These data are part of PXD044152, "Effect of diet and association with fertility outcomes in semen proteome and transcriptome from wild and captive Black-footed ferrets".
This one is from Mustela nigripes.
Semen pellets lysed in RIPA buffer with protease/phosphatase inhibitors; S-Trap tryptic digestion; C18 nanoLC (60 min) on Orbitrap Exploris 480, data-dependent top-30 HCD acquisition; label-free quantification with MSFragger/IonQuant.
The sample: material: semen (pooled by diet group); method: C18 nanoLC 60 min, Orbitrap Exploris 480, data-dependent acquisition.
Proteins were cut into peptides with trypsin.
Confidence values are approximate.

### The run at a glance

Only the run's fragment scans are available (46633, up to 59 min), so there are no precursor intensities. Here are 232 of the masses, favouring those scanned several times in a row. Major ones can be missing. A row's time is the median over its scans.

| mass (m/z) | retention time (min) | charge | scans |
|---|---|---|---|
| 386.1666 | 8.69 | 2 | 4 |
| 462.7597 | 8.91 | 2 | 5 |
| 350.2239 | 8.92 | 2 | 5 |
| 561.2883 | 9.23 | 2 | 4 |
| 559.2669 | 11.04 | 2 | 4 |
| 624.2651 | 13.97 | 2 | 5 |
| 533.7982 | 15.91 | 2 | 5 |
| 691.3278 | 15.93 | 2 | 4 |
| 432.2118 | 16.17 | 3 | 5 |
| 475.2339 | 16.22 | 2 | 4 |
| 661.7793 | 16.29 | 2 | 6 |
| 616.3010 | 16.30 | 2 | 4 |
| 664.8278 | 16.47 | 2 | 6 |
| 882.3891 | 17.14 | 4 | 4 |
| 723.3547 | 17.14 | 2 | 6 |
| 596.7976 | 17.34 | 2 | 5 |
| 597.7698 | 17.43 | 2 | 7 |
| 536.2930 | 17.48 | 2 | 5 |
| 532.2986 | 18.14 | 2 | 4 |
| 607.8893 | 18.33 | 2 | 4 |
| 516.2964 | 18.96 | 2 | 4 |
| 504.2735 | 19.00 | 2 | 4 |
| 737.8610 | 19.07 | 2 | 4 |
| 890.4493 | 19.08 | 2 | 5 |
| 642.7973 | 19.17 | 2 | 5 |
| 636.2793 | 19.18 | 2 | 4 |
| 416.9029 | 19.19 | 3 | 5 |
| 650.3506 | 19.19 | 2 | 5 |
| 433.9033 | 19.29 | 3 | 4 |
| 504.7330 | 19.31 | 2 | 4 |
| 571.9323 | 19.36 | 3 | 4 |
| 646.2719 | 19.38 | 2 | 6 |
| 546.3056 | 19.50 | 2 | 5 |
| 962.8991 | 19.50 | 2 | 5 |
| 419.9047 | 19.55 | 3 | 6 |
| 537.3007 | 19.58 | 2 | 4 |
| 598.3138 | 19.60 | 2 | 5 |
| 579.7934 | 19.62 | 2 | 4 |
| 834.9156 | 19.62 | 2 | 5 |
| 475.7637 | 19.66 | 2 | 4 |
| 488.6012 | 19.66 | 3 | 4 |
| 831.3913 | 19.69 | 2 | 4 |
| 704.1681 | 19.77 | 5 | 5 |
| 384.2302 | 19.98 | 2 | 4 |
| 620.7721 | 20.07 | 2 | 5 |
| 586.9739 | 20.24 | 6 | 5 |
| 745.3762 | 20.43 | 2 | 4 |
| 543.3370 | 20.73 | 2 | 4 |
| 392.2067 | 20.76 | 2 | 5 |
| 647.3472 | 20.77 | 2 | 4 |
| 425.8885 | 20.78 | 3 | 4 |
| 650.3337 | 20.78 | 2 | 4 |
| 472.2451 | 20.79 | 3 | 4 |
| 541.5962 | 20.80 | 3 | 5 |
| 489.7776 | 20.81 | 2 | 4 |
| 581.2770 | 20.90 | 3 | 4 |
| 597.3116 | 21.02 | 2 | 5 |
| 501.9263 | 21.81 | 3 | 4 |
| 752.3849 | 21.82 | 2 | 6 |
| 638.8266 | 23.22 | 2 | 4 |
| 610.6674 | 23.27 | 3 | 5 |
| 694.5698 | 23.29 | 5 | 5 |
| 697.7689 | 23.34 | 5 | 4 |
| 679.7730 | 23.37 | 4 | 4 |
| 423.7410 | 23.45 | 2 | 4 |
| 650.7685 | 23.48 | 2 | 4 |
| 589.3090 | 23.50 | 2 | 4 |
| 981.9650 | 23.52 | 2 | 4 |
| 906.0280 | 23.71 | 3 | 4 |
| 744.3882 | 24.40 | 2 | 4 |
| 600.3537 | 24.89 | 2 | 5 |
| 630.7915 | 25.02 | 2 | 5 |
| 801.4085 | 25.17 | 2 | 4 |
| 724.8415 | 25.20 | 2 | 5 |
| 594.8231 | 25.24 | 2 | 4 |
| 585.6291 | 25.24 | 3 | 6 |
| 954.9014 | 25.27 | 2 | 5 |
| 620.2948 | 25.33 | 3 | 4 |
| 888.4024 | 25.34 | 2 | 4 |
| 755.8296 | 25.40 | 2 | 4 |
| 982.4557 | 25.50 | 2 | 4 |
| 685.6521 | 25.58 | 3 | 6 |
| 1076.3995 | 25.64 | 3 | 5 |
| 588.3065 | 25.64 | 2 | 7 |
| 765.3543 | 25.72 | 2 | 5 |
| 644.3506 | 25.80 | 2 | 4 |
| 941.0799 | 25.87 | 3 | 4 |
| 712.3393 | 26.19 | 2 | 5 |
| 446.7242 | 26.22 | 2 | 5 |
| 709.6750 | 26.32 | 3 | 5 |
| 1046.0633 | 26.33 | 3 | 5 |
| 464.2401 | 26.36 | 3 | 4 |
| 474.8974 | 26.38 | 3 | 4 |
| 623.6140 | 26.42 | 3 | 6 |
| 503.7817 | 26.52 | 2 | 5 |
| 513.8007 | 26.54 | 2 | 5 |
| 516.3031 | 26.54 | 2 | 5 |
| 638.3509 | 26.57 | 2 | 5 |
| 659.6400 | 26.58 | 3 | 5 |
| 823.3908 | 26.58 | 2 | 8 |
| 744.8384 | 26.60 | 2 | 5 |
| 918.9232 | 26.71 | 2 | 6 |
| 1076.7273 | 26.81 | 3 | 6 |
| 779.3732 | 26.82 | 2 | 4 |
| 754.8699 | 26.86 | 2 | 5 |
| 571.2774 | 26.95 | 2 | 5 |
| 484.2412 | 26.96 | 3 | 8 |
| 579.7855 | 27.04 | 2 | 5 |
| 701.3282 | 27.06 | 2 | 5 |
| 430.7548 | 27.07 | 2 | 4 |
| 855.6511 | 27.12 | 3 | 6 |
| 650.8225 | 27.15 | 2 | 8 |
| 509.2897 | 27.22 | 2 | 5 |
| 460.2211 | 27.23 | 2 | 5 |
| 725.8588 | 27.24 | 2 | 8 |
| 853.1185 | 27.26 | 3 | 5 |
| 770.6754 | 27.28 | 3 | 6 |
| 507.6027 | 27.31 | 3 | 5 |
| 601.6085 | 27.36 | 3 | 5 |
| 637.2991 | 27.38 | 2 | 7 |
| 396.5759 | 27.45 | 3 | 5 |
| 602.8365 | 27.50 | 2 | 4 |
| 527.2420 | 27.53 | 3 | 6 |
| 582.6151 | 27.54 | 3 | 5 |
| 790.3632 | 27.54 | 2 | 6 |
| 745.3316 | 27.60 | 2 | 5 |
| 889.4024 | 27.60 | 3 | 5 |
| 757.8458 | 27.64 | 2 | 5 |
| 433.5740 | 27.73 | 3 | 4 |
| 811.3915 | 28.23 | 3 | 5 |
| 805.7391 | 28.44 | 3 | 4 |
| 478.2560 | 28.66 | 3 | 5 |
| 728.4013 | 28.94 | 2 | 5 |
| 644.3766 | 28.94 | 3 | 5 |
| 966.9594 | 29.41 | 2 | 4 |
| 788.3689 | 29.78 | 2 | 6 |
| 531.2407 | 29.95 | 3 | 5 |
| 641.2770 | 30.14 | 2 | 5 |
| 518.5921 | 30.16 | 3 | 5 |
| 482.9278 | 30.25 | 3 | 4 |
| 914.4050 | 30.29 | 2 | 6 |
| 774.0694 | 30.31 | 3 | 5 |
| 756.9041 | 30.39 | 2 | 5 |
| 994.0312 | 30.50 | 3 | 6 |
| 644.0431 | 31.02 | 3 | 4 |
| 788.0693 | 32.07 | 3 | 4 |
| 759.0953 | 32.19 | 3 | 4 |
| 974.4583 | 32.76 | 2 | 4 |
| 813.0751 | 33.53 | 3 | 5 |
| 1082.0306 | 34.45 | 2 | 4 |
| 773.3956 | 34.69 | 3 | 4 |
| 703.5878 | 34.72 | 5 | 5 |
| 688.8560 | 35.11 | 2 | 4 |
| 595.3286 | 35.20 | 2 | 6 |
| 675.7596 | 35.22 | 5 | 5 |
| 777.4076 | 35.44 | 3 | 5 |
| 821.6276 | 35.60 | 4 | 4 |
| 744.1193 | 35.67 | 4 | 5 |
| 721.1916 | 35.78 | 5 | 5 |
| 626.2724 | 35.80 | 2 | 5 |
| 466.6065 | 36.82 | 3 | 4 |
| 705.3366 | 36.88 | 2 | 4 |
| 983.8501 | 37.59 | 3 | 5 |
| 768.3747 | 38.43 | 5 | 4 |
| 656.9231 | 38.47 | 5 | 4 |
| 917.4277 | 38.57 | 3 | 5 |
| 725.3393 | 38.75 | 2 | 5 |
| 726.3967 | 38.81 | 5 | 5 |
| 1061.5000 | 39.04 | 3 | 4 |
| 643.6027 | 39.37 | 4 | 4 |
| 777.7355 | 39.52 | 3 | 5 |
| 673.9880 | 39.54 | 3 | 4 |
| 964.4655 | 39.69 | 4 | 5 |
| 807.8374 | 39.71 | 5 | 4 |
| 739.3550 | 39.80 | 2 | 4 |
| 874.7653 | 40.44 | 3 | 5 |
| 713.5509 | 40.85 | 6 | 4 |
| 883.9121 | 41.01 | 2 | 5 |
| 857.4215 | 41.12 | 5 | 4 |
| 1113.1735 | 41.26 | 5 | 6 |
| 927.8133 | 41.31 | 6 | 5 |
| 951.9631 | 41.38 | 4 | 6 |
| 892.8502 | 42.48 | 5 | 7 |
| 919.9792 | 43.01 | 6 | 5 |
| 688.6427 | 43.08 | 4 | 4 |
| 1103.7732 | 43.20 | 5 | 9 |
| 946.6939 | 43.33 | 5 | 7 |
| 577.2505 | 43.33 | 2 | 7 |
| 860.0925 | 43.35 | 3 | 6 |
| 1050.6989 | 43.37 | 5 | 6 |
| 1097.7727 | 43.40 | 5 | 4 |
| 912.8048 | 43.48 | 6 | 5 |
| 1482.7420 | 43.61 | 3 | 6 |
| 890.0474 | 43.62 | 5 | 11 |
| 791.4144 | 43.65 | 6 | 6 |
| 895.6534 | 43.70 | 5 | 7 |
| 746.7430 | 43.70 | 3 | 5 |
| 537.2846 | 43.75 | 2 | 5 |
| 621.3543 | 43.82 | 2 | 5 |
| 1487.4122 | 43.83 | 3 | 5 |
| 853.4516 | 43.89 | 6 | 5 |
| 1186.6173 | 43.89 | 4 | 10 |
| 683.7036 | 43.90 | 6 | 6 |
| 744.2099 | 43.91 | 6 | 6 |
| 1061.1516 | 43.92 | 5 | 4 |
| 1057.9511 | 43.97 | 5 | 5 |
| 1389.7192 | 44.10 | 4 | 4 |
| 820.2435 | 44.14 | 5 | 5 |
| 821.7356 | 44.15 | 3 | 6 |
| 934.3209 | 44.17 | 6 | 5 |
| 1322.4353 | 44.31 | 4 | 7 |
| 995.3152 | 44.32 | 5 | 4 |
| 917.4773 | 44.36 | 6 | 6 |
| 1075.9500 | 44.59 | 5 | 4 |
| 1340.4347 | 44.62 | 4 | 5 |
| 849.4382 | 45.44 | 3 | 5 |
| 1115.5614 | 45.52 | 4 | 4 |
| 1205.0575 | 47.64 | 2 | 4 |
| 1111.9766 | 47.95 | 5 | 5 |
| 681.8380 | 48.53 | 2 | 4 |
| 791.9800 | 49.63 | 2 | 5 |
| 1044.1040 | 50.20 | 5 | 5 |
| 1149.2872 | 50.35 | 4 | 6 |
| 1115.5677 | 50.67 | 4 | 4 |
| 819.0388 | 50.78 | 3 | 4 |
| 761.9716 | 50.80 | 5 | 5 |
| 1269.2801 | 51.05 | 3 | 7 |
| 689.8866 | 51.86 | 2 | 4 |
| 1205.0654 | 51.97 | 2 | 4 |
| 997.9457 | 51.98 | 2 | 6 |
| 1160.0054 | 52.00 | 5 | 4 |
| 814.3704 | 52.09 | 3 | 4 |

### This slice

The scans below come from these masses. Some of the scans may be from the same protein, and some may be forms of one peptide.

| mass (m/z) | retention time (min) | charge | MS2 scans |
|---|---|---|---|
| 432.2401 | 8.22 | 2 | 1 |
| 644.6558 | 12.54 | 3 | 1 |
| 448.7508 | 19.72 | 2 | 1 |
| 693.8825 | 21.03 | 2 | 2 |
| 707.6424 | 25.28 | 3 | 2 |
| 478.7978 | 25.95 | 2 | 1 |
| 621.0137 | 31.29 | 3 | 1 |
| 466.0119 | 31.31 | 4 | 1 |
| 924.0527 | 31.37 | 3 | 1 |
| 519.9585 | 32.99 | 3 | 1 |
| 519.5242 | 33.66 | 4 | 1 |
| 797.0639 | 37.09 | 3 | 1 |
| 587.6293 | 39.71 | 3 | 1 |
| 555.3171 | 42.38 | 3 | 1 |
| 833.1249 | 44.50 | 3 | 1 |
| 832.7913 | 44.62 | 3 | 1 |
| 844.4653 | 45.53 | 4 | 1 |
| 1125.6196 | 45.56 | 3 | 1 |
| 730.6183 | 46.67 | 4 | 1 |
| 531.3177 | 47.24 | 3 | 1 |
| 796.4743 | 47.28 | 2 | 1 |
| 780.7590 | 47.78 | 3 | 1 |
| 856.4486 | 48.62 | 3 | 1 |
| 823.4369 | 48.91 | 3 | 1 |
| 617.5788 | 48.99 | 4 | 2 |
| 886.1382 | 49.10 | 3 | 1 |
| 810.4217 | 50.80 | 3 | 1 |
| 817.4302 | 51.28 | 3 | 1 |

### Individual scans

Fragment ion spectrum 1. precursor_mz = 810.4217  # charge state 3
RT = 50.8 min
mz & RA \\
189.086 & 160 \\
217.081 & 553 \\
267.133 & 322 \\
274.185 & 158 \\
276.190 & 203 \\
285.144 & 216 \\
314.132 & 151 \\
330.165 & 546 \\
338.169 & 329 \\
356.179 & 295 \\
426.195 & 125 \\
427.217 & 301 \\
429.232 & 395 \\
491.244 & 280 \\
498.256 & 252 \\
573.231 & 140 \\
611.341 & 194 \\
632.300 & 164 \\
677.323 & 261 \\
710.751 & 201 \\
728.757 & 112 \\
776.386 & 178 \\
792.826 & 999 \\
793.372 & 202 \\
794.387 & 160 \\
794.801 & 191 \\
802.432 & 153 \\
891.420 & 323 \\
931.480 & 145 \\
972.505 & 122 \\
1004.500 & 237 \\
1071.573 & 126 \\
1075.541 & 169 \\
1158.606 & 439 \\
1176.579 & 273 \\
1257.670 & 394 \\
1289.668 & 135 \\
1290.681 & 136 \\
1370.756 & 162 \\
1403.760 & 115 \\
Candidate: ALTAASEAAC(+57.02)LIVSVDETIKNPR - toss-up
Assignments: {"y10": 1158.606, "y11": 1257.670, "y12": 1370.756, "y9": 1071.573, "y8": 972.505}

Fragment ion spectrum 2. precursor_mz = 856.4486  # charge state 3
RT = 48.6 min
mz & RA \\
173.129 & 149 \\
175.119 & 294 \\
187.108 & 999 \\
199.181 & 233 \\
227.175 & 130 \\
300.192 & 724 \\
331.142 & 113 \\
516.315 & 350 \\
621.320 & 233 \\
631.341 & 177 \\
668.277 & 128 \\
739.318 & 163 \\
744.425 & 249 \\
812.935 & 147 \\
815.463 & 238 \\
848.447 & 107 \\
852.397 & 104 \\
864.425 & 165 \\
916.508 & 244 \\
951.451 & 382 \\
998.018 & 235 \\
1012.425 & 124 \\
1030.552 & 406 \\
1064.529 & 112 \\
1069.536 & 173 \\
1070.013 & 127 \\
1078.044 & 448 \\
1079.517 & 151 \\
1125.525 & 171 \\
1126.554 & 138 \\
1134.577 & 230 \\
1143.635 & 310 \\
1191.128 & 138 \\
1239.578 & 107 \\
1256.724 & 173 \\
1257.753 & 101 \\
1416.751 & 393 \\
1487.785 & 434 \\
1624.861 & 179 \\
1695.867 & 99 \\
Candidate: SVLLC(+57.02)GIEAHAC(+57.02)ILNTALDLLDR - near certain
Assignments: {"b2": 187.108, "b3": 300.192, "y19++": 1078.044, "y13": 1487.785, "y9": 1030.552, "y12": 1416.751, "y4": 516.315, "y10": 1143.635, "y1": 175.119, "y6": 744.425, "y8": 916.508, "y7": 815.463, "y18++": 998.018, "internal LL-CO": 199.181, "y20++": 1134.577, "y14": 1624.861, "y5": 631.341, "y11": 1256.724, "y14++": 812.935, "y21++": 1191.128, "internal LL": 227.175, "internal LC(+57.02)G": 331.142, "y15++": 848.447, "y15": 1695.867}

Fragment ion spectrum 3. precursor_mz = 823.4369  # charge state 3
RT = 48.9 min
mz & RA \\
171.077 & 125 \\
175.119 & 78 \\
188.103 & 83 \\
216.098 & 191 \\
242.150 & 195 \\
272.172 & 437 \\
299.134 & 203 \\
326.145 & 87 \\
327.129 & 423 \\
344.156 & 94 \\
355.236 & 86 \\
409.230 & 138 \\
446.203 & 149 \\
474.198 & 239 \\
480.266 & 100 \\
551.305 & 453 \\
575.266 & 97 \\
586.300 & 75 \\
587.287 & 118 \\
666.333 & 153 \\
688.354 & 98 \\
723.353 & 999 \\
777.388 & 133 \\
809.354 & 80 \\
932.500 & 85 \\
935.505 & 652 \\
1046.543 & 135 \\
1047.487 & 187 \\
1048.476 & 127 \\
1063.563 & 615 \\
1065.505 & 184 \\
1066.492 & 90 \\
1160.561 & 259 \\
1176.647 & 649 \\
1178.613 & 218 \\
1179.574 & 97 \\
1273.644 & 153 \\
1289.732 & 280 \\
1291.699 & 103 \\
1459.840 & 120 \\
Candidate: QSGAFLSTSEGLILQLVGDAAHPR selected as M+1 - near certain
Assignments: {"y7": 723.353, "y9": 935.505, "y11": 1176.647, "y10": 1063.563, "y5": 551.305, "y2": 272.172, "b4-NH3": 327.129, "y12": 1289.732, "b12-H2O": 1160.561, "b5-NH3": 474.198, "internal LQ": 242.150, "b2": 216.098, "b13-H2O": 1273.644, "y6": 666.333, "y3": 409.230, "y10-NH3": 1046.543, "y14": 1459.840, "b6-NH3": 587.287, "y4": 480.266, "b4": 344.156, "b4-H2O": 326.145, "internal ILQ": 355.236, "y18++": 932.500, "a2": 188.103, "y1": 175.119, "b6-H2O": 586.300}

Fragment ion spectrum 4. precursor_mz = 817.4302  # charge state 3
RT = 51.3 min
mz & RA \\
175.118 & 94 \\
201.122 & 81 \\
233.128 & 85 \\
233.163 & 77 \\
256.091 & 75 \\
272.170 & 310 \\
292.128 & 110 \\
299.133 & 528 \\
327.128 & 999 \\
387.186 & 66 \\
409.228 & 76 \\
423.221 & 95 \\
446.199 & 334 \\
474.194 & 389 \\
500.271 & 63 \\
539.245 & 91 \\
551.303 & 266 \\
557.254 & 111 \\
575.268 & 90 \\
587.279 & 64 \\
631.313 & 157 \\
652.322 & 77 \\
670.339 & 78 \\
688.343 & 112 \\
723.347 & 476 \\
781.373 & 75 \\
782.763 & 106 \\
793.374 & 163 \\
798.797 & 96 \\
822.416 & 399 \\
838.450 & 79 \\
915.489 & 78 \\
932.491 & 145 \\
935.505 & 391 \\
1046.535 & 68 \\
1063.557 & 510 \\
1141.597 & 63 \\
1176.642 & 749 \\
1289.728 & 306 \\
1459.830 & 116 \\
Candidate: (-17.03)-QSGAFLSTSEGLILQLVGDAAHPR - near certain
Assignments: {"b4": 327.128, "y11": 1176.642, "a4": 299.133, "y10": 1063.557, "y7": 723.347, "y8": 822.416, "y9": 935.505, "b5": 474.194, "a5": 446.199, "y2": 272.170, "y12": 1289.728, "y5": 551.303, "y18++": 932.491, "y14": 1459.830, "y1": 175.118, "internal LS": 201.122, "y16++": 838.450, "y3": 409.228, "b3": 256.091, "y10-NH3": 1046.535, "internal SEGL": 387.186, "b6": 587.279}

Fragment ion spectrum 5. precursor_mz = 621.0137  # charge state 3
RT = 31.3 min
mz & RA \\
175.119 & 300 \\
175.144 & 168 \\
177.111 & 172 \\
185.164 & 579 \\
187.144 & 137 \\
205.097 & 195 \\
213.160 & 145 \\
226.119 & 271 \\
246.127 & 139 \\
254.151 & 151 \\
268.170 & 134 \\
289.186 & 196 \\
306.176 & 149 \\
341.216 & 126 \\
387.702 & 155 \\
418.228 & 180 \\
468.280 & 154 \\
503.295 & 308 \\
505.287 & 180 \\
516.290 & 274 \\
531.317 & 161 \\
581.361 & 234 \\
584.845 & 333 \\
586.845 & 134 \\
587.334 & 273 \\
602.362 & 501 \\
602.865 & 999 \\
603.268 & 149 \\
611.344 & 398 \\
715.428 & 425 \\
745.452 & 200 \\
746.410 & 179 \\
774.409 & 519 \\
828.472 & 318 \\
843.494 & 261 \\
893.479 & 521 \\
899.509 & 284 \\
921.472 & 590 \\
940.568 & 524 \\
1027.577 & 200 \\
Candidate: FRHVAYFPQIVSVAAR - very likely
Assignments: {"b7": 921.472, "y9": 940.568, "a7": 893.479, "b6": 774.409, "y6": 602.362, "b5": 611.344, "y5": 503.295, "y1": 175.119, "y8": 843.494, "a6": 746.410, "b6++": 387.702, "b5++": 306.176, "internal QIV": 341.216}

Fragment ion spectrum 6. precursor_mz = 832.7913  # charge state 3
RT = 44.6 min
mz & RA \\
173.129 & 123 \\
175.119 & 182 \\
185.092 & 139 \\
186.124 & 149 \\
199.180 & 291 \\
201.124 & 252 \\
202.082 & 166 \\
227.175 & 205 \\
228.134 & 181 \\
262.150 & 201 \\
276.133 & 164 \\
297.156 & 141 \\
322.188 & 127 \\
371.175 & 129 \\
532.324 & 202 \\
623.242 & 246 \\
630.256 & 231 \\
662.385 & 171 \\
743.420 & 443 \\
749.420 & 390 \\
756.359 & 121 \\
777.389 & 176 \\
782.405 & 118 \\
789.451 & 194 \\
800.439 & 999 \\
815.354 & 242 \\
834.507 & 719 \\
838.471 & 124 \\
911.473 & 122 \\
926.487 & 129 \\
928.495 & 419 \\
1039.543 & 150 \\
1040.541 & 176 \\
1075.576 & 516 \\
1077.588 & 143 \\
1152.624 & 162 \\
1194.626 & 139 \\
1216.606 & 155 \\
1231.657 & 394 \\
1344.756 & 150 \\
Candidate: IIKEPAQDSGLLGVFQGPNPLFR - near certain
Assignments: {"y7": 800.439, "y9": 1075.576, "y6": 743.420, "y8": 928.495, "y11": 1231.657, "y14-NH3++": 749.420, "a2": 199.180, "b2": 227.175, "y4": 532.324, "y1": 175.119, "b10 iso1": 1040.541, "internal FQ": 276.133, "b11": 1152.624, "y12": 1344.756, "b10": 1039.543, "internal PAQ": 297.156, "y2": 322.188, "y8-NH3": 911.473}

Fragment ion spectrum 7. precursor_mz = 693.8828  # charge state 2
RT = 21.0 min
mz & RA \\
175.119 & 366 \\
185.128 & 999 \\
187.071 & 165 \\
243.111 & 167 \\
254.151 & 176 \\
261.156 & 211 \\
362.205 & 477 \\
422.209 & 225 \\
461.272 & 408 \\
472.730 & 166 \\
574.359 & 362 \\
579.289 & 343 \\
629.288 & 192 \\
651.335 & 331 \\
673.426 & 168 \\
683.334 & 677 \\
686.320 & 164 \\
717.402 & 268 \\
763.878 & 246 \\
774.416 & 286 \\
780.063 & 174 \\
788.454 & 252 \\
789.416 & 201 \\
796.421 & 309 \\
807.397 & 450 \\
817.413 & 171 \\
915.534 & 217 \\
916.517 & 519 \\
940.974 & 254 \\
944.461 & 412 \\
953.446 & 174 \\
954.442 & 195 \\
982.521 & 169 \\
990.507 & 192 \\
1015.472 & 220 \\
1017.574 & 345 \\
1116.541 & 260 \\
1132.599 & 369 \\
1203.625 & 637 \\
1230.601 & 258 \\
Candidate: AIADTGANVIVTGGK - near certain
Assignments: {"b2": 185.128, "y4": 362.205, "y5": 461.272, "y6": 574.359, "y10": 915.534, "y3": 261.156, "y7": 673.426, "internal GAN": 243.111}

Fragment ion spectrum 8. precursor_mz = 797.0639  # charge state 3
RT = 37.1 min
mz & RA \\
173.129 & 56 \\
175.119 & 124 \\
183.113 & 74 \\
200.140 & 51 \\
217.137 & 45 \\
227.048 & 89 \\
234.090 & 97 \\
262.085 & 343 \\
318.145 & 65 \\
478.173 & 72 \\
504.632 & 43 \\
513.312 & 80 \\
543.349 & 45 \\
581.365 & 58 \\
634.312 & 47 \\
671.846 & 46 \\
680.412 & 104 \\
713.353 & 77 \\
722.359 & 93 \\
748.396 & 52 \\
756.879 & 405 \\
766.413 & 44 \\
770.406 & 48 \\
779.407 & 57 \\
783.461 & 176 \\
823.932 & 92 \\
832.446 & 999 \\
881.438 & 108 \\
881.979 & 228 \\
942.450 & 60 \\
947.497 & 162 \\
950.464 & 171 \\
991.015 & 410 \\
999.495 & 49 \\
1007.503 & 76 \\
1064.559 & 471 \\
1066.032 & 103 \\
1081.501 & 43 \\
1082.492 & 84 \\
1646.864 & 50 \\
Candidate: TC(+57.02)FSMVPAVQQELDNRPQLR - very likely
Assignments: {"y14++": 832.446, "y18++": 1064.559, "y17++": 991.015, "b2": 262.085, "y15++": 881.979, "y6": 783.461, "y16++": 947.497, "y1": 175.119, "a2": 234.090, "y14-NH3++": 823.932, "y4": 513.312, "b4-H2O": 478.173, "internal SMV": 318.145, "y12++": 748.396, "y14-NH3": 1646.864}

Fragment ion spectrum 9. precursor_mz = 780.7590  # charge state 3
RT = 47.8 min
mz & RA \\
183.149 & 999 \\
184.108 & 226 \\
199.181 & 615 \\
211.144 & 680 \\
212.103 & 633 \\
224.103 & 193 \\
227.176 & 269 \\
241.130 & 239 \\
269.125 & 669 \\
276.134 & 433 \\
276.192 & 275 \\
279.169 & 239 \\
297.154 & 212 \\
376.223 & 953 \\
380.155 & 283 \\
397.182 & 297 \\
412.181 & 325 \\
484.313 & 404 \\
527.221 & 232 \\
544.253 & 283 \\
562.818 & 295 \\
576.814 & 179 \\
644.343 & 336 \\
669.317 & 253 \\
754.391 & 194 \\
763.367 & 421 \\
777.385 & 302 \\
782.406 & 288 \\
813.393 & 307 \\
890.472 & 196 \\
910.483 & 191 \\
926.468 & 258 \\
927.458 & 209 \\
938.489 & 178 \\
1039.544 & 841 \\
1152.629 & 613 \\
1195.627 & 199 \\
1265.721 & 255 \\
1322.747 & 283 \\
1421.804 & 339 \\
Compared with scan 6, the neutral mass is about 156.10 Da lighter. The peaks in common include that scan's b2, b10 and b11. Moved by the same mass: that scan's y4 to 376.223 (y3 here), y7 to 644.343 (y6 here).
Candidate: IIKEPAQDSGLLGVFQGPNPLF - very likely
Assignments: {"y3": 376.223, "b10": 1039.544, "internal GPN": 269.125, "a2": 199.181, "b11": 1152.629, "b4": 484.313, "b14": 1421.804, "y6": 644.343, "internal PAQD": 412.181, "internal QGPN": 397.182, "b13": 1322.747, "b2": 227.176, "b12": 1265.721, "y2": 279.169, "internal PAQ": 297.154, "b11++": 576.814}

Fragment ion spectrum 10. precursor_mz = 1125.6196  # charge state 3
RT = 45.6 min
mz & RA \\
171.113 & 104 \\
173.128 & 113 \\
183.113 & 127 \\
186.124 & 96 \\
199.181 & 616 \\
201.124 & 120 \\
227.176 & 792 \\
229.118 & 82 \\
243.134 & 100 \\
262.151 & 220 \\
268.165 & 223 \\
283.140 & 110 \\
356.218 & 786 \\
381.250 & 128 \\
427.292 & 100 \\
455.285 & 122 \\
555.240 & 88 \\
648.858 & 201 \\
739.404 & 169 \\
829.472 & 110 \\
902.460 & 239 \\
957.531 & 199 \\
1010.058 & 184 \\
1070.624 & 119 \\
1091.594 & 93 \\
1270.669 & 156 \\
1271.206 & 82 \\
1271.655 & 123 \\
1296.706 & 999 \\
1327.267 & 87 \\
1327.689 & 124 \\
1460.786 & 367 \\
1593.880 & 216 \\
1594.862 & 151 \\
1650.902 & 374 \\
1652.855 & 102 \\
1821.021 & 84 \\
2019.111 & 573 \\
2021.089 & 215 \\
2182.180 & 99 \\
Candidate: LLEVPAVLTEQYPTGLGPTVPELGAGGLRPMAK - very likely
Assignments: {"y13": 1296.706, "b2": 227.176, "b3": 356.218, "a2": 199.181, "y21": 2019.111, "y17": 1650.902, "y29++": 1460.786, "internal VPA": 268.165, "y16": 1593.880, "y13++": 648.858, "y10": 957.531, "y21++": 1010.058, "y25++": 1270.669, "internal PAVL": 381.250, "b4": 455.285, "y2-NH3": 201.124, "y11": 1070.624, "y8": 829.472, "internal AV": 171.113, "a4": 427.292, "internal LE": 243.134, "y22": 2182.180, "y22++": 1091.594, "y19": 1821.021, "internal EV": 229.118}

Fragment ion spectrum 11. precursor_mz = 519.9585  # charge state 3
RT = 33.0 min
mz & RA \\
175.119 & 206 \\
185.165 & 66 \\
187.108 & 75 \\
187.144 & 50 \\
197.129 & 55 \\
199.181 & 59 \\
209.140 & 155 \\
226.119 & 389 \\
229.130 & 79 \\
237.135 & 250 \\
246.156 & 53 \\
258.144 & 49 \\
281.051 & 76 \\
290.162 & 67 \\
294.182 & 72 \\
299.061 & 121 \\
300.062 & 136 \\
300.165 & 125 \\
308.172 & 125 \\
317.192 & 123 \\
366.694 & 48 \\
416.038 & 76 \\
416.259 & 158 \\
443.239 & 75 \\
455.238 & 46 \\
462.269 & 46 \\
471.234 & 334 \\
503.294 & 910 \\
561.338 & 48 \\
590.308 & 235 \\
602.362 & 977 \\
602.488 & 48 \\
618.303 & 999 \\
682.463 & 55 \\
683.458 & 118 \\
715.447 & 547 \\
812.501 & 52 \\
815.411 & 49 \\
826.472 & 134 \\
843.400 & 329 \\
Against scan 5, this peptide measures about 303.17 Da lighter. Recurring here: scan 5's y1, y5 and y6. Moved by the same mass: scan 5's b5 to 308.172 (b3 here), b6 to 471.234 (b4 here), b7 to 618.303 (b5 here).
Candidate: HVAYFPQIVSVAAR - near certain
Assignments: {"b5": 618.303, "y6": 602.362, "y5": 503.294, "y7": 715.447, "internal PQ": 226.119, "b4": 471.234, "b2": 237.135, "a5": 590.308, "y1": 175.119, "y4": 416.259, "a2": 209.140, "y8-NH3": 826.472, "b3": 308.172, "y3-NH3": 300.165, "y3": 317.192, "y2-NH3": 229.130, "a4": 443.239, "internal VS": 187.108, "b3-H2O": 290.162, "y2": 246.156, "internal SVA": 258.144, "y9-NH3++": 462.269}

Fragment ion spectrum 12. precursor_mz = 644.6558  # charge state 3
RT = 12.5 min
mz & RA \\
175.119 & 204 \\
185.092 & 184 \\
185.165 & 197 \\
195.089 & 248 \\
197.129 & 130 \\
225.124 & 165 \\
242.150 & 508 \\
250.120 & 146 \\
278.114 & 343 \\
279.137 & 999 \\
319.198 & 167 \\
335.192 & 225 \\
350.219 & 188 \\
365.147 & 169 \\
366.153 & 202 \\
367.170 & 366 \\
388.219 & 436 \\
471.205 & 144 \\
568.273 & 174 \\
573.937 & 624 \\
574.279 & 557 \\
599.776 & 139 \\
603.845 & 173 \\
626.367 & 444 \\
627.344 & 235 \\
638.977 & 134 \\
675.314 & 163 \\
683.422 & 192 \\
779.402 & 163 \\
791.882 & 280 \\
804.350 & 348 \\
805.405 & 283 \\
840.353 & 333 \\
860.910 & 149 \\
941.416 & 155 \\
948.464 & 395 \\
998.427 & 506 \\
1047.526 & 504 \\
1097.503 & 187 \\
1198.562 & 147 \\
Candidate: VLHGVEVTVGHEQEEGGR - very likely
Assignments: {"y16+++": 573.937, "y9": 998.427, "y7": 804.350, "y15++": 791.882, "y1": 175.119, "a2": 185.165, "b3": 350.219, "y10": 1097.503, "y6": 675.314, "y8": 941.416, "y11": 1198.562, "y8++": 471.205, "y11++": 599.776, "parent-NH3+++": 638.977}

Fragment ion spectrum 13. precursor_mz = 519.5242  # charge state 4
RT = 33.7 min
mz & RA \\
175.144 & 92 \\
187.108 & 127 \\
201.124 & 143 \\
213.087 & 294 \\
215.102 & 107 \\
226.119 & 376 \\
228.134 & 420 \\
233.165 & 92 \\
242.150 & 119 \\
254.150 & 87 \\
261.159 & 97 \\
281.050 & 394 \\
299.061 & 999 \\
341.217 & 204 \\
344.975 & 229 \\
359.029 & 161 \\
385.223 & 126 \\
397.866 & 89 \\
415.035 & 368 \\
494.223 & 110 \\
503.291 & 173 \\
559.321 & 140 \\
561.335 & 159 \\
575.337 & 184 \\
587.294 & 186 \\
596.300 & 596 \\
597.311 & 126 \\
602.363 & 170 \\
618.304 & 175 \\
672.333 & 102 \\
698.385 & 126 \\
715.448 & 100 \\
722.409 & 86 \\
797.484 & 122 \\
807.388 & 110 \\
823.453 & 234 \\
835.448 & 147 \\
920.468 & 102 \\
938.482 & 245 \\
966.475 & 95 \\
Candidate: VQIFAPDIPQMHVVDHTK - very likely
Assignments: {"y10++": 596.300, "b2": 228.134, "b3": 341.217, "y10-H2O++": 587.294, "y7": 835.448, "b5": 559.321, "y3": 385.223, "y6": 698.385, "y8": 966.475, "y10+++": 397.866}
Probable co-eluting peptide: HVAYFPQIVSVAAR, 3+, precursor 519.96. Ions: y5 503.291, y6 602.363, b5 618.304, y7 715.448

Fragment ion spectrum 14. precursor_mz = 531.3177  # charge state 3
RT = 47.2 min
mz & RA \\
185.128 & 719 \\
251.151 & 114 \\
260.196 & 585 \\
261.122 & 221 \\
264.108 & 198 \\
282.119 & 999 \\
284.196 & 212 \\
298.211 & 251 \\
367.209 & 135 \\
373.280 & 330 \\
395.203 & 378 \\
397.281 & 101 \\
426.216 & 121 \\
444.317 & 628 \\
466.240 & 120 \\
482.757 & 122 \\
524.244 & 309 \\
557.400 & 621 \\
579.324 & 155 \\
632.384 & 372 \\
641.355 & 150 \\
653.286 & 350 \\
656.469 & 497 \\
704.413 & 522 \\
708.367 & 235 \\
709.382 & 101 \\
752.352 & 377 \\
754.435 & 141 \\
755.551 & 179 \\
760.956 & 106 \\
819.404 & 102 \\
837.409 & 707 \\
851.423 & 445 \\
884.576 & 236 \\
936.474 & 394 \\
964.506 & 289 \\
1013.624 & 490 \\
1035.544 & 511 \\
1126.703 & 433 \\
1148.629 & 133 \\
Candidate: ALSGHLEEVVLALLK - near certain
Assignments: {"internal SGH": 282.119, "b2": 185.128, "b8": 837.409, "y4": 444.317, "y5": 557.400, "y2": 260.196, "y13++": 704.413, "b10": 1035.544, "y6": 656.469, "y9": 1013.624, "y10": 1126.703, "b9": 936.474, "internal LSGH": 395.203, "y11++": 632.384, "y3": 373.280, "internal LAL": 298.211, "y8": 884.576, "b7": 708.367, "internal VLA": 284.196, "internal SGH-H2O": 264.108, "b6": 579.324, "b11": 1148.629, "b5": 466.240, "internal HL": 251.151, "y14++": 760.956, "b8-H2O": 819.404, "internal VLAL": 397.281}

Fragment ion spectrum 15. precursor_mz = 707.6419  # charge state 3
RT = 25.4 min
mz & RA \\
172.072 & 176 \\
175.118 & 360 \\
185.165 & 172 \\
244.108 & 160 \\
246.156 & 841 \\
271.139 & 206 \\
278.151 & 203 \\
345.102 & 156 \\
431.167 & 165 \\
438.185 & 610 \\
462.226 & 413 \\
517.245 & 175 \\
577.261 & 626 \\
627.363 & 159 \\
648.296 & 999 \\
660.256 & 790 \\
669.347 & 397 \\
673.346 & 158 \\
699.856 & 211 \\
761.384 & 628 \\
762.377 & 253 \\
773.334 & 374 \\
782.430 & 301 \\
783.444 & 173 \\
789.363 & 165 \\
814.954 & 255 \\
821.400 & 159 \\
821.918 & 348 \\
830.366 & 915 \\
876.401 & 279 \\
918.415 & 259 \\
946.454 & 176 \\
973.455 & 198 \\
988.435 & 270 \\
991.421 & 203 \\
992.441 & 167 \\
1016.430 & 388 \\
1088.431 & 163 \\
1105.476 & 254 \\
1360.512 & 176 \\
Candidate: GDRSEDLGWNDDLADTDAR - near certain
Assignments: {"y6": 648.296, "b8": 830.366, "y2": 246.156, "b6": 660.256, "y7": 761.384, "y5": 577.261, "y4": 462.226, "b9": 1016.430, "b7": 773.334, "y1": 175.118, "y8": 876.401, "y10": 1105.476, "y9": 991.421, "y10-NH3": 1088.431, "internal GW": 244.108, "internal NDD": 345.102}

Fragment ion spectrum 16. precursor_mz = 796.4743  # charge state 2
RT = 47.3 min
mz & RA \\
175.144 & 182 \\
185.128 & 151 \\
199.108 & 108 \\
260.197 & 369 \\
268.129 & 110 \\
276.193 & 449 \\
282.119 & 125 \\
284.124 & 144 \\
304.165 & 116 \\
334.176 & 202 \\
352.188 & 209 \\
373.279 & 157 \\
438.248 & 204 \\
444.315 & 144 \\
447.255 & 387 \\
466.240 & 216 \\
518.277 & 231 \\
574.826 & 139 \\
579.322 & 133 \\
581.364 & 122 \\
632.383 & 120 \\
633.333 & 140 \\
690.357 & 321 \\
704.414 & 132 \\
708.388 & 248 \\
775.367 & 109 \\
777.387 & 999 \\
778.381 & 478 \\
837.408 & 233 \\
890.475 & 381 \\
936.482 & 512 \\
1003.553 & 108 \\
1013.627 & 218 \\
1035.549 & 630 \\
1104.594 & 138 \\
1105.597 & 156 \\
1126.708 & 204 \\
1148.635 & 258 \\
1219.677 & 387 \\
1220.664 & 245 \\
Same neutral mass as scan 14, in a different charge state and at about the same time. Recurring here: scan 14's b11, y2, y3, y4, y9, y10, y11++ and y13++.
Candidate: ALSGHLEEVVLALLK - near certain
Assignments: {"b10": 1035.549, "b9": 936.482, "b12": 1219.677, "y2": 260.197, "b7-H2O": 690.357, "b11": 1148.635, "b8": 837.408, "b10++": 518.277, "y9": 1013.627, "b5": 466.240, "a5": 438.248, "y10": 1126.708, "y3": 373.279, "b2": 185.128, "y4": 444.315, "b11++": 574.826, "b6": 579.322, "y13++": 704.414, "internal SGH": 282.119, "y11++": 632.383}

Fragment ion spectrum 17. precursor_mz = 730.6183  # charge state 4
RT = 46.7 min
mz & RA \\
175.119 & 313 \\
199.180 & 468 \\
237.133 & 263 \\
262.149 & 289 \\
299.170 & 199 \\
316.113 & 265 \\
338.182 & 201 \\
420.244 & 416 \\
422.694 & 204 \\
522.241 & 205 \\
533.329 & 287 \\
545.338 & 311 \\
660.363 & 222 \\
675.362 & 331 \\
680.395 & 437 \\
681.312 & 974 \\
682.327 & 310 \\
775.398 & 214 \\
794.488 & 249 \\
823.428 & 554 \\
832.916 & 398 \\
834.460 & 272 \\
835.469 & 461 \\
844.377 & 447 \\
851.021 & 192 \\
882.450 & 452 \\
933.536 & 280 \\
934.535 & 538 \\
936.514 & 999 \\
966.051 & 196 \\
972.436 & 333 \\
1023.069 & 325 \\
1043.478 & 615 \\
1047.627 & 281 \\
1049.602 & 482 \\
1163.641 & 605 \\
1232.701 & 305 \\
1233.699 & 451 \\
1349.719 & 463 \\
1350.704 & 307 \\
Candidate: VHTVEDYQAIVDAEWNILYDKLER - likely / VHTVEDYQAIVDAEWNILYDKIER - long shot
The sequence fits with Ile and with Leu.
Assignments (best match): {"y7": 936.514, "b6": 681.312, "b9": 1043.478, "y9": 1163.641, "y6": 823.428, "y8": 1049.602, "y10": 1349.719, "y14++": 882.450, "b7": 844.377, "y13++": 832.916, "b8": 972.436, "y10++": 675.362, "y1": 175.119, "y4": 545.338, "internal DAE": 316.113, "b2": 237.133, "y5": 660.363, "y12++": 775.398, "b9++": 522.241, "b7++": 422.694, "b3": 338.182}

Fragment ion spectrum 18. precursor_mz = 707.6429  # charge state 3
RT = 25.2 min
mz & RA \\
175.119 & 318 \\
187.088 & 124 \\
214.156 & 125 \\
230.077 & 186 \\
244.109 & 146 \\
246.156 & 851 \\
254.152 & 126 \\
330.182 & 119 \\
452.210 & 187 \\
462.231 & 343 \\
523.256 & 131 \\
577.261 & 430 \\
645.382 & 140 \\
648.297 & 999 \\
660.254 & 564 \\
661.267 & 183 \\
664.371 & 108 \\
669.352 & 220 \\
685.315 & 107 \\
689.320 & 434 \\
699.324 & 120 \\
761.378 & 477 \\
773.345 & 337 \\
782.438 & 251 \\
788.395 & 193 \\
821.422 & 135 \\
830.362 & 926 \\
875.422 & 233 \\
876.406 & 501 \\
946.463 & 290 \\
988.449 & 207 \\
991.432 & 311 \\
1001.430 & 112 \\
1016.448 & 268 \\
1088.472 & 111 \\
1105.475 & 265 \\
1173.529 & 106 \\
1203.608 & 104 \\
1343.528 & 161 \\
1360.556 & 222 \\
The same precursor as scan 15 and at about the same time. The peaks in common include scan 15's y2, y4, y5, y6, y7, y8, y9 and y10.
Candidate: GDRSEDLGWNDDLADTDAR - near certain
Assignments: {"y6": 648.297, "b8": 830.362, "y2": 246.156, "b6": 660.254, "y8": 876.406, "y7": 761.378, "y5": 577.261, "y4": 462.231, "b7": 773.345, "y1": 175.119, "y9": 991.432, "b9": 1016.448, "y10": 1105.475, "b12": 1360.556, "a9": 988.449, "internal ND": 230.077, "b12-NH3": 1343.528, "internal GW": 244.109}

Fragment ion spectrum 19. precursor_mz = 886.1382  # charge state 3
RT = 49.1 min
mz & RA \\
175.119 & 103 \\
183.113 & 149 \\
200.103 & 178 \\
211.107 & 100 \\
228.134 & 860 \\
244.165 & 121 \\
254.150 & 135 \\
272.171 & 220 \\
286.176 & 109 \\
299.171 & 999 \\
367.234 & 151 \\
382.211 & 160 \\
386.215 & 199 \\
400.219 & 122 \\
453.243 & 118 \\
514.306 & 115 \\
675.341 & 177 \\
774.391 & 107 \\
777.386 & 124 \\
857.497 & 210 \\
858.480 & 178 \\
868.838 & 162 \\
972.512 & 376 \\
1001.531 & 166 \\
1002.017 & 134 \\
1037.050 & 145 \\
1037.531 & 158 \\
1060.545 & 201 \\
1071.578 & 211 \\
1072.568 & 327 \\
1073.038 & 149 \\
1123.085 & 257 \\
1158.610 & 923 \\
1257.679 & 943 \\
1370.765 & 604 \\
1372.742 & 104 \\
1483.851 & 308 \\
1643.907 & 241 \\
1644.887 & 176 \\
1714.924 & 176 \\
Candidate: INALTAASEAAC(+57.02)LIVSVDETIKNPR - near certain
Assignments: {"b3": 299.171, "y11": 1257.679, "y10": 1158.610, "b2": 228.134, "y12": 1370.765, "y8": 972.512, "y20++": 1072.568, "y13": 1483.851, "y21++": 1123.085, "y2": 272.171, "y9": 1071.578, "y7": 857.497, "y3": 386.215, "y15": 1714.924, "y18++": 1001.531, "y19++": 1037.050, "internal NALT": 400.219, "y4": 514.306, "internal ALT": 286.176, "y1": 175.119, "b2-NH3": 211.107}

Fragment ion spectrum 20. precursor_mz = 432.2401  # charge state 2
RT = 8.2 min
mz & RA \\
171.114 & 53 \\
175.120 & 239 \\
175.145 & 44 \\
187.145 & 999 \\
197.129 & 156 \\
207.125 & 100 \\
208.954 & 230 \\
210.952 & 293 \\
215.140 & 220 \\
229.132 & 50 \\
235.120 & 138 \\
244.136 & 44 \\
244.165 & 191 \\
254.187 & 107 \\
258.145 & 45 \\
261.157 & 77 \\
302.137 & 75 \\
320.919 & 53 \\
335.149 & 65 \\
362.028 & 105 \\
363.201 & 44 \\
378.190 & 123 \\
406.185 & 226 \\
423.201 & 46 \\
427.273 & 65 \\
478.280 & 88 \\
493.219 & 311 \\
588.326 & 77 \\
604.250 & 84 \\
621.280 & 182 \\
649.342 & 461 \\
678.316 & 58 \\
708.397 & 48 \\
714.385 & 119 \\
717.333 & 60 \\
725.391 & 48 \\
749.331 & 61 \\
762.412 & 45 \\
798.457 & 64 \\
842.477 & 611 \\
Candidate: TLGNPHPK - very likely
Assignments: {"a2": 187.145, "y6": 649.342, "internal GNPH": 406.185, "b2": 215.140, "y2": 244.165, "b2-H2O": 197.129, "y4": 478.280, "y7": 762.412}

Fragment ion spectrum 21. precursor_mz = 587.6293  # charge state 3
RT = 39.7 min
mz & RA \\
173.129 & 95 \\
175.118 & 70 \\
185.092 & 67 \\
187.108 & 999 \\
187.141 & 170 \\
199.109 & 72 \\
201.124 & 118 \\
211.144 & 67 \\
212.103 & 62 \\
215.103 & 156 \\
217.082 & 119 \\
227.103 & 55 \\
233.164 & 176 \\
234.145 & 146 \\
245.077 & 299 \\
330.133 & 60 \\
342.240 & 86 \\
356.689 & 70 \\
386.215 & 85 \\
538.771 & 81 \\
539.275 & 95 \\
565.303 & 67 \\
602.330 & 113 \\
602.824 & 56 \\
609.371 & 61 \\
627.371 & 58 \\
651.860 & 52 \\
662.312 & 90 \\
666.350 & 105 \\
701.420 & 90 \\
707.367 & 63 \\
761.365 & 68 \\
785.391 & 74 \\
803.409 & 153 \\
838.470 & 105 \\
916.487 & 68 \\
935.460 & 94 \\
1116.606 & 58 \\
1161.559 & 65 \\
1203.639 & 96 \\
Candidate: DVDEVSSLLHTSIMSK - near certain
Assignments: {"a2": 187.108, "internal DE": 245.077, "b2": 215.103, "y7": 803.409, "y2": 234.145, "internal DE-CO": 217.082, "internal SL": 201.124, "y11++": 602.330, "y6": 666.350, "y11": 1203.639, "internal SL-CO": 173.129, "y7-H2O": 785.391, "y8": 916.487, "y5": 565.303, "y13-H2O++": 707.367, "b3": 330.133, "y10": 1116.606, "y12++": 651.860}

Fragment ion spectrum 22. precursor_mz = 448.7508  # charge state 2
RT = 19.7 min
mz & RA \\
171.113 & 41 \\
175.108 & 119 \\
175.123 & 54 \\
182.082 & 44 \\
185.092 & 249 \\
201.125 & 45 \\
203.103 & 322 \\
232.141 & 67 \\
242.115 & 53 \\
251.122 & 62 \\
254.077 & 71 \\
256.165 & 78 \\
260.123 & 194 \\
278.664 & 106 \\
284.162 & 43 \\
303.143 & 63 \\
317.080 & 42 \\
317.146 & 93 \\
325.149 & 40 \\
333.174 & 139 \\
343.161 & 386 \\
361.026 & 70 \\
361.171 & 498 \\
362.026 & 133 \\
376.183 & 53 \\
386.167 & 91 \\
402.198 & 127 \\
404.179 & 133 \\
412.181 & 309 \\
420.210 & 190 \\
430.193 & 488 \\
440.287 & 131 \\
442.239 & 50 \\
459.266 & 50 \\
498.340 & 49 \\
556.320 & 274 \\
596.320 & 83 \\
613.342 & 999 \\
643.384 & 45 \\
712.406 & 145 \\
Candidate: (+42.01)-AAVGPNLGR - near certain
Assignments: {"y6": 613.342, "y5": 556.320, "b2": 185.092, "y7": 712.406, "y5++": 278.664, "y6-NH3": 596.320, "a3": 256.165, "y2": 232.141, "y4": 459.266, "y4-NH3": 442.239, "b3": 284.162}

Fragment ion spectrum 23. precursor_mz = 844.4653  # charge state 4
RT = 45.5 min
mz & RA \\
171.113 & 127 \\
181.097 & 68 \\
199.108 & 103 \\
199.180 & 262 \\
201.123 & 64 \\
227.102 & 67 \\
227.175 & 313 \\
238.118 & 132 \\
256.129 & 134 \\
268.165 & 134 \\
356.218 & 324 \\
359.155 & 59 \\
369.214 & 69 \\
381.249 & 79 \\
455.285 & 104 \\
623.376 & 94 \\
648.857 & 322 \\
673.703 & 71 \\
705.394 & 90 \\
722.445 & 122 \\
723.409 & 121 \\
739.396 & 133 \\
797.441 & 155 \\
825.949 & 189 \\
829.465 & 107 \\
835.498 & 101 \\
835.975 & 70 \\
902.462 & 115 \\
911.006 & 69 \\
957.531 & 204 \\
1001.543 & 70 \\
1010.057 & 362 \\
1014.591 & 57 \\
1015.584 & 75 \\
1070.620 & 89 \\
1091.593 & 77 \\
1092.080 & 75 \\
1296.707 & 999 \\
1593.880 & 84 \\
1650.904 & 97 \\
Same neutral mass as scan 10, at another charge and at about the same time. The peaks in common include scan 10's y10, y11, y13, y13++, y16, y17, y21++ and y22++.
Candidate: LLEVPAVLTEQYPTGLGPTVPELGAGGLRPMAK - very likely
Assignments: {"y13": 1296.707, "y21++": 1010.057, "b3": 356.218, "y13++": 648.857, "b2": 227.175, "a2": 199.180, "y10": 957.531, "y17++": 825.949, "y16++": 797.441, "internal VPA": 268.165, "internal PTG": 256.129, "internal PTG-H2O": 238.118, "internal AV": 171.113, "b7": 722.445, "y8": 829.465, "b4": 455.285, "internal PT": 199.108, "y17": 1650.904, "b6": 623.376, "y11": 1070.620, "y16": 1593.880, "internal PAVL": 381.249, "y22++": 1091.593, "y21+++": 673.703, "y21-NH3++": 1001.543, "y19++": 911.006, "internal PTGL": 369.214, "internal PT-H2O": 181.097, "internal PE": 227.102, "y2-NH3": 201.123, "internal TEQ": 359.155}

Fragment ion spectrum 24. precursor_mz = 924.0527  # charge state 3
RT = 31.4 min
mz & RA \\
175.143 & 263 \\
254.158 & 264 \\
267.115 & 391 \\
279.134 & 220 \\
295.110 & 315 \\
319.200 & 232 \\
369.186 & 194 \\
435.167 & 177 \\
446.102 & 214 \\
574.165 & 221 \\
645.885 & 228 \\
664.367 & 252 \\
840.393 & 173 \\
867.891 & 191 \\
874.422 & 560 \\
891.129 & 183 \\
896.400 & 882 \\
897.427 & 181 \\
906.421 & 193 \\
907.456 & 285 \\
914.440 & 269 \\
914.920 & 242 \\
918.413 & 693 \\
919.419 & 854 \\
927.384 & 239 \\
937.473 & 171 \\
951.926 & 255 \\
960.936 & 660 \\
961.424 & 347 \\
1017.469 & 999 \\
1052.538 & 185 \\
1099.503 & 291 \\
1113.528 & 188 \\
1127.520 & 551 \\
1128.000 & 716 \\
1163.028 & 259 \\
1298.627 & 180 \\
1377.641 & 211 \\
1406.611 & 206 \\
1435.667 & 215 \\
Candidate: no reliable match

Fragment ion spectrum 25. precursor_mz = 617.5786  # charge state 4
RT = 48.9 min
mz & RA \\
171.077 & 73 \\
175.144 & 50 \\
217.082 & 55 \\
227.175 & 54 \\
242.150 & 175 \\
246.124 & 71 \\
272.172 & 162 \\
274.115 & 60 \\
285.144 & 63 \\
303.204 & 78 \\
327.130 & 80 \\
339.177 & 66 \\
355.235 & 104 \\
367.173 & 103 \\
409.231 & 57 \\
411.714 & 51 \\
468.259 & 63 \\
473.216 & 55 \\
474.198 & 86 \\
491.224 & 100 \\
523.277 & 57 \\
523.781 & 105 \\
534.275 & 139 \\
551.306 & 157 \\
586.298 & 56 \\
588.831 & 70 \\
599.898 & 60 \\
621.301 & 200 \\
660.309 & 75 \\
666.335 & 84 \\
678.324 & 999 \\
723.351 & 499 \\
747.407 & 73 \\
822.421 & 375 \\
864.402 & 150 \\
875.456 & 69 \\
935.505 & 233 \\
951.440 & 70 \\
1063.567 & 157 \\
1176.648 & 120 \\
Relative to scan 4, this peptide measures about 17.02 Da heavier. Shared peaks include scan 4's y2, y3, y5, y7, y8, y9, y10 and y11.
Candidate: QSGAFLSTSEGLILQLVGDAAHPR - very likely
Assignments: {"y7": 723.351, "y8": 822.421, "y9": 935.505, "internal LQ": 242.150, "y2": 272.172, "y5": 551.306, "y10": 1063.567, "y5-NH3": 534.275, "y11": 1176.648, "internal ILQ": 355.235, "b5": 491.224, "b5-NH3": 474.198, "y6": 666.335, "b4-NH3": 327.130, "y11++": 588.831, "y9++": 468.259, "y3": 409.231, "y10-H2O++": 523.277, "b6-H2O": 586.298, "b5-H2O": 473.216, "internal SE": 217.082, "internal LI": 227.175, "y8++": 411.714}

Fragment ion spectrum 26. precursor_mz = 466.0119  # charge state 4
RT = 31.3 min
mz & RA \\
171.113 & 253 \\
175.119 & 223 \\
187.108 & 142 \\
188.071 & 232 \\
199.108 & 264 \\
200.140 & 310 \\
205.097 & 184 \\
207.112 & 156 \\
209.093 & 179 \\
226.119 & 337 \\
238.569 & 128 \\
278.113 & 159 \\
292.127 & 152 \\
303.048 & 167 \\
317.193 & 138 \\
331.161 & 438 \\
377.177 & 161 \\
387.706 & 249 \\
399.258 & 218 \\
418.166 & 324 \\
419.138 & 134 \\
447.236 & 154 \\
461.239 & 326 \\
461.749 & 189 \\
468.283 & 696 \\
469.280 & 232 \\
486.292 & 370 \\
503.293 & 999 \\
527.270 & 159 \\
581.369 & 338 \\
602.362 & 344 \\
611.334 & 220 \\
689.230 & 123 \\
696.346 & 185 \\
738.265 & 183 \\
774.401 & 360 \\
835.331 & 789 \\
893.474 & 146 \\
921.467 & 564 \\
Same neutral mass as scan 5, at another charge and at about the same time. Recurring here: scan 5's b6, b6++, b7, y1, y5 and y6.
Candidate: FRHVAYFPQIVSVAAR - very likely
Assignments: {"y5": 503.293, "b7": 921.467, "b6": 774.401, "y6": 602.362, "b7++": 461.239, "b6++": 387.706, "y1": 175.119, "internal IVSV": 399.258, "parent-NH3++++": 461.749, "a7": 893.474, "y3": 317.193}

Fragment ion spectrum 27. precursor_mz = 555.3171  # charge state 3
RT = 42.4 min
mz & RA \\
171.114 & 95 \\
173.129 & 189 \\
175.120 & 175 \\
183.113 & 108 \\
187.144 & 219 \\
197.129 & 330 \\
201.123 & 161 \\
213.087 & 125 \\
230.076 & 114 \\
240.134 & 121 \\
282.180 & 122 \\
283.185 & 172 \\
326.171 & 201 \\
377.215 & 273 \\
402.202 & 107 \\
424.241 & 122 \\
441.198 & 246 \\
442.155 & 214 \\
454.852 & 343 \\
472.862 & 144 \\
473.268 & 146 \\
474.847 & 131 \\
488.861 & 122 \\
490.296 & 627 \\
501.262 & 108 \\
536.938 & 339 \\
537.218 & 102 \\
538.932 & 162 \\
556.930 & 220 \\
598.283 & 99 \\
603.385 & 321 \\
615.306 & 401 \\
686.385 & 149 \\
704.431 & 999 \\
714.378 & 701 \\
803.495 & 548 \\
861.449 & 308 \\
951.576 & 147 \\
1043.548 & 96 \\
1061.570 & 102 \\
Candidate: KGTDVNVFVTILTTR - near certain
Assignments: {"y6": 704.431, "b7": 714.378, "y4": 490.296, "y7": 803.495, "b6": 615.306, "y5": 603.385, "b8": 861.449, "y3": 377.215, "internal VT-CO": 173.129, "y1": 175.120, "internal VT": 201.123, "b13-NH3++": 686.385, "y4-NH3": 473.268, "internal VT-H2O": 183.113, "b5": 501.262, "b4": 402.202, "b10": 1061.570, "b6-NH3": 598.283, "b10-H2O": 1043.548}

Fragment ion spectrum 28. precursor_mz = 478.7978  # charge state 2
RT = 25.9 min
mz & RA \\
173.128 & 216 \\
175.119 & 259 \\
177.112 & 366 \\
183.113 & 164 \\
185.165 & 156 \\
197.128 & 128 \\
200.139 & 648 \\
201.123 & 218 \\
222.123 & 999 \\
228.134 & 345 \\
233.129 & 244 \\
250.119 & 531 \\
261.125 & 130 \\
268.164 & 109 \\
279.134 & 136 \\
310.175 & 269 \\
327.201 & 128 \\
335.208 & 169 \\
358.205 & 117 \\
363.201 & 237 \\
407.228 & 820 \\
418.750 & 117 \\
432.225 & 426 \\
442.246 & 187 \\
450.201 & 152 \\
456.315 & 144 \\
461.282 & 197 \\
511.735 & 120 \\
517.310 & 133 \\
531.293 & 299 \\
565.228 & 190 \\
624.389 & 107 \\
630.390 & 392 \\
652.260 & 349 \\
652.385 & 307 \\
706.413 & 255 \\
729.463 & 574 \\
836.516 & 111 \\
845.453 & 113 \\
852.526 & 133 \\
Candidate: NLVLQTLR - very likely
Assignments: {"a2": 200.139, "y6": 729.463, "y5": 630.390, "b2": 228.134, "b3-NH3": 310.175, "y1": 175.119, "y4": 517.310, "b3": 327.201}

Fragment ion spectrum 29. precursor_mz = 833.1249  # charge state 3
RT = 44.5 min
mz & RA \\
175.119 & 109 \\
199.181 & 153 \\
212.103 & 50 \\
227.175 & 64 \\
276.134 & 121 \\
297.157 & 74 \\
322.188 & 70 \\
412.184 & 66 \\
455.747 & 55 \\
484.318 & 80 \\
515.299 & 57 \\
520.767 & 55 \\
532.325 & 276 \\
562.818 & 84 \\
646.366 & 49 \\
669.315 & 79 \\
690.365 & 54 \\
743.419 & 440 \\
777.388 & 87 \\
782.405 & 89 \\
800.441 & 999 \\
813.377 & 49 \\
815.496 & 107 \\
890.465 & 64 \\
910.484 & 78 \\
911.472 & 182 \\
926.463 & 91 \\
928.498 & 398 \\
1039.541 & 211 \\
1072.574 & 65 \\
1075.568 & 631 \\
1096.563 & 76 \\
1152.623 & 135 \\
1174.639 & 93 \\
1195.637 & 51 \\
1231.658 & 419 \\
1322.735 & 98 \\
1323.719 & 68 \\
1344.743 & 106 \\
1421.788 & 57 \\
Candidate: IIKEPAQDSGLLGVFQGPNPLFR selected as M+1 - near certain
Assignments: {"y7": 800.441, "y9": 1075.568, "y6": 743.419, "y11": 1231.658, "y8": 928.498, "y4": 532.325, "b10": 1039.541, "y8-NH3": 911.472, "a2": 199.181, "b11": 1152.623, "internal FQ": 276.134, "y1": 175.119, "y12": 1344.743, "b13": 1322.735, "y10": 1174.639, "b4": 484.318, "internal PAQ": 297.157, "y2": 322.188, "internal PAQD": 412.184, "b2": 227.175, "y4-NH3": 515.299, "b14": 1421.788, "internal PN": 212.103, "y5": 646.366}

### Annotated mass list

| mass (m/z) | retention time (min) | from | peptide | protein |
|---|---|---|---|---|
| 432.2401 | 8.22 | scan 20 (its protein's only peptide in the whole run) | TLGNPHPK | Protein lifeguard 1 isoform X1 (A0A8U0T5E8) (rests on one peptide) |
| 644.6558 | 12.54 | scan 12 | VLHGVEVTVGHEQEEGGR | GATD3 |
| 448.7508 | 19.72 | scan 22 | (+42.01)-AAVGPNLGR | ISOC2 |
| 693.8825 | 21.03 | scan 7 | AIADTGANVIVTGGK | CCT8 |
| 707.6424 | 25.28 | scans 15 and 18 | GDRSEDLGWNDDLADTDAR | Annexin (M1EEE7) |
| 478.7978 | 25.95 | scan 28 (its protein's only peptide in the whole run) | NLVLQTLR | TSSK4 (rests on one peptide) |
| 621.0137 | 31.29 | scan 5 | FRHVAYFPQIVSVAAR | ISOC2 |
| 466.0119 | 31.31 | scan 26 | FRHVAYFPQIVSVAAR | ISOC2 |
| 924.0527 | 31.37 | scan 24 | unknown | - |
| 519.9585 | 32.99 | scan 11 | HVAYFPQIVSVAAR | ISOC2 |
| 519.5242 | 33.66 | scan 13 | VQIFAPDIPQMHVVDHTK | GATD3 |
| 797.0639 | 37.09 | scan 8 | TC(+57.02)FSMVPAVQQELDNRPQLR | ISOC2 |
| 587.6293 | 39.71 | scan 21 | DVDEVSSLLHTSIMSK | CCT8 |
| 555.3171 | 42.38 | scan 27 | KGTDVNVFVTILTTR | Annexin (M1EEE7) |
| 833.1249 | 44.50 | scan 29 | IIKEPAQDSGLLGVFQGPNPLFR selected as M+1 | ISOC2 |
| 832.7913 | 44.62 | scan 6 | IIKEPAQDSGLLGVFQGPNPLFR | ISOC2 |
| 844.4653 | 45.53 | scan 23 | LLEVPAVLTEQYPTGLGPTVPELGAGGLRPMAK | ISOC2 |
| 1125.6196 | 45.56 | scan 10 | LLEVPAVLTEQYPTGLGPTVPELGAGGLRPMAK | ISOC2 |
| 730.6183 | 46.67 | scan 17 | VHTVEDYQAIVDAEWNILYDKLER (I or L uncertain) | CCT7 |
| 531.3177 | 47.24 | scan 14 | ALSGHLEEVVLALLK | Annexin (M1EEE7) |
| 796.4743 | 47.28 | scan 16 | ALSGHLEEVVLALLK | Annexin (M1EEE7) |
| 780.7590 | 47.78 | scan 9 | IIKEPAQDSGLLGVFQGPNPLF | ISOC2 |
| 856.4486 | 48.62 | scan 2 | SVLLC(+57.02)GIEAHAC(+57.02)ILNTALDLLDR | ISOC2 |
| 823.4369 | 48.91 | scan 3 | QSGAFLSTSEGLILQLVGDAAHPR selected as M+1 | ISOC2 |
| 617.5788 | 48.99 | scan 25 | QSGAFLSTSEGLILQLVGDAAHPR | ISOC2 |
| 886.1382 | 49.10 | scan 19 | INALTAASEAAC(+57.02)LIVSVDETIKNPR | CCT7 |
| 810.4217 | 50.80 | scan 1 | ALTAASEAAC(+57.02)LIVSVDETIKNPR (uncertain) | CCT7, if the peptide is right |
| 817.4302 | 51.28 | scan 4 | (-17.03)-QSGAFLSTSEGLILQLVGDAAHPR | ISOC2 |

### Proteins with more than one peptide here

- Scans 2, 3, 4, 5, 6, 8, 9, 10, 11, 22, 23, 25, 26 and 29: 9 peptides of Isochorismatase domain-containing protein 2 (ISOC2, A0A8U0T6D2, Mustela putorius). These scans cover residues 2-10, 27-42, 49-124, 152-175 and 182-204 of its 204 residues.
- Scans 7 and 21: 2 peptides of T-complex protein 1 subunit theta (CCT8, M3XPN6, Mustela putorius). These scans cover residues 156-171 and 282-296 of its 553 residues.
- Scans 12 and 13: 2 peptides of Glutamine amidotransferase-like class 1 domain-containing protein 3A, mitochondrial (GATD3, A0A8U0V741, Mustela putorius). These scans cover residues 73-90 and 182-199 of its 264 residues.
- Scans 14, 15, 16, 18 and 27: 3 peptides of Annexin (M1EEE7, Mustela putorius). These scans cover residues 106-120, 193-211 and 221-235 of its 351 residues.
- Scans 17 and 19: 2 peptides of T-complex protein 1 subunit eta (CCT7, M3Y8B3, Mustela putorius). These scans cover residues 257-280 and 500-524 of its 543 residues. Scan 1 may belong here too.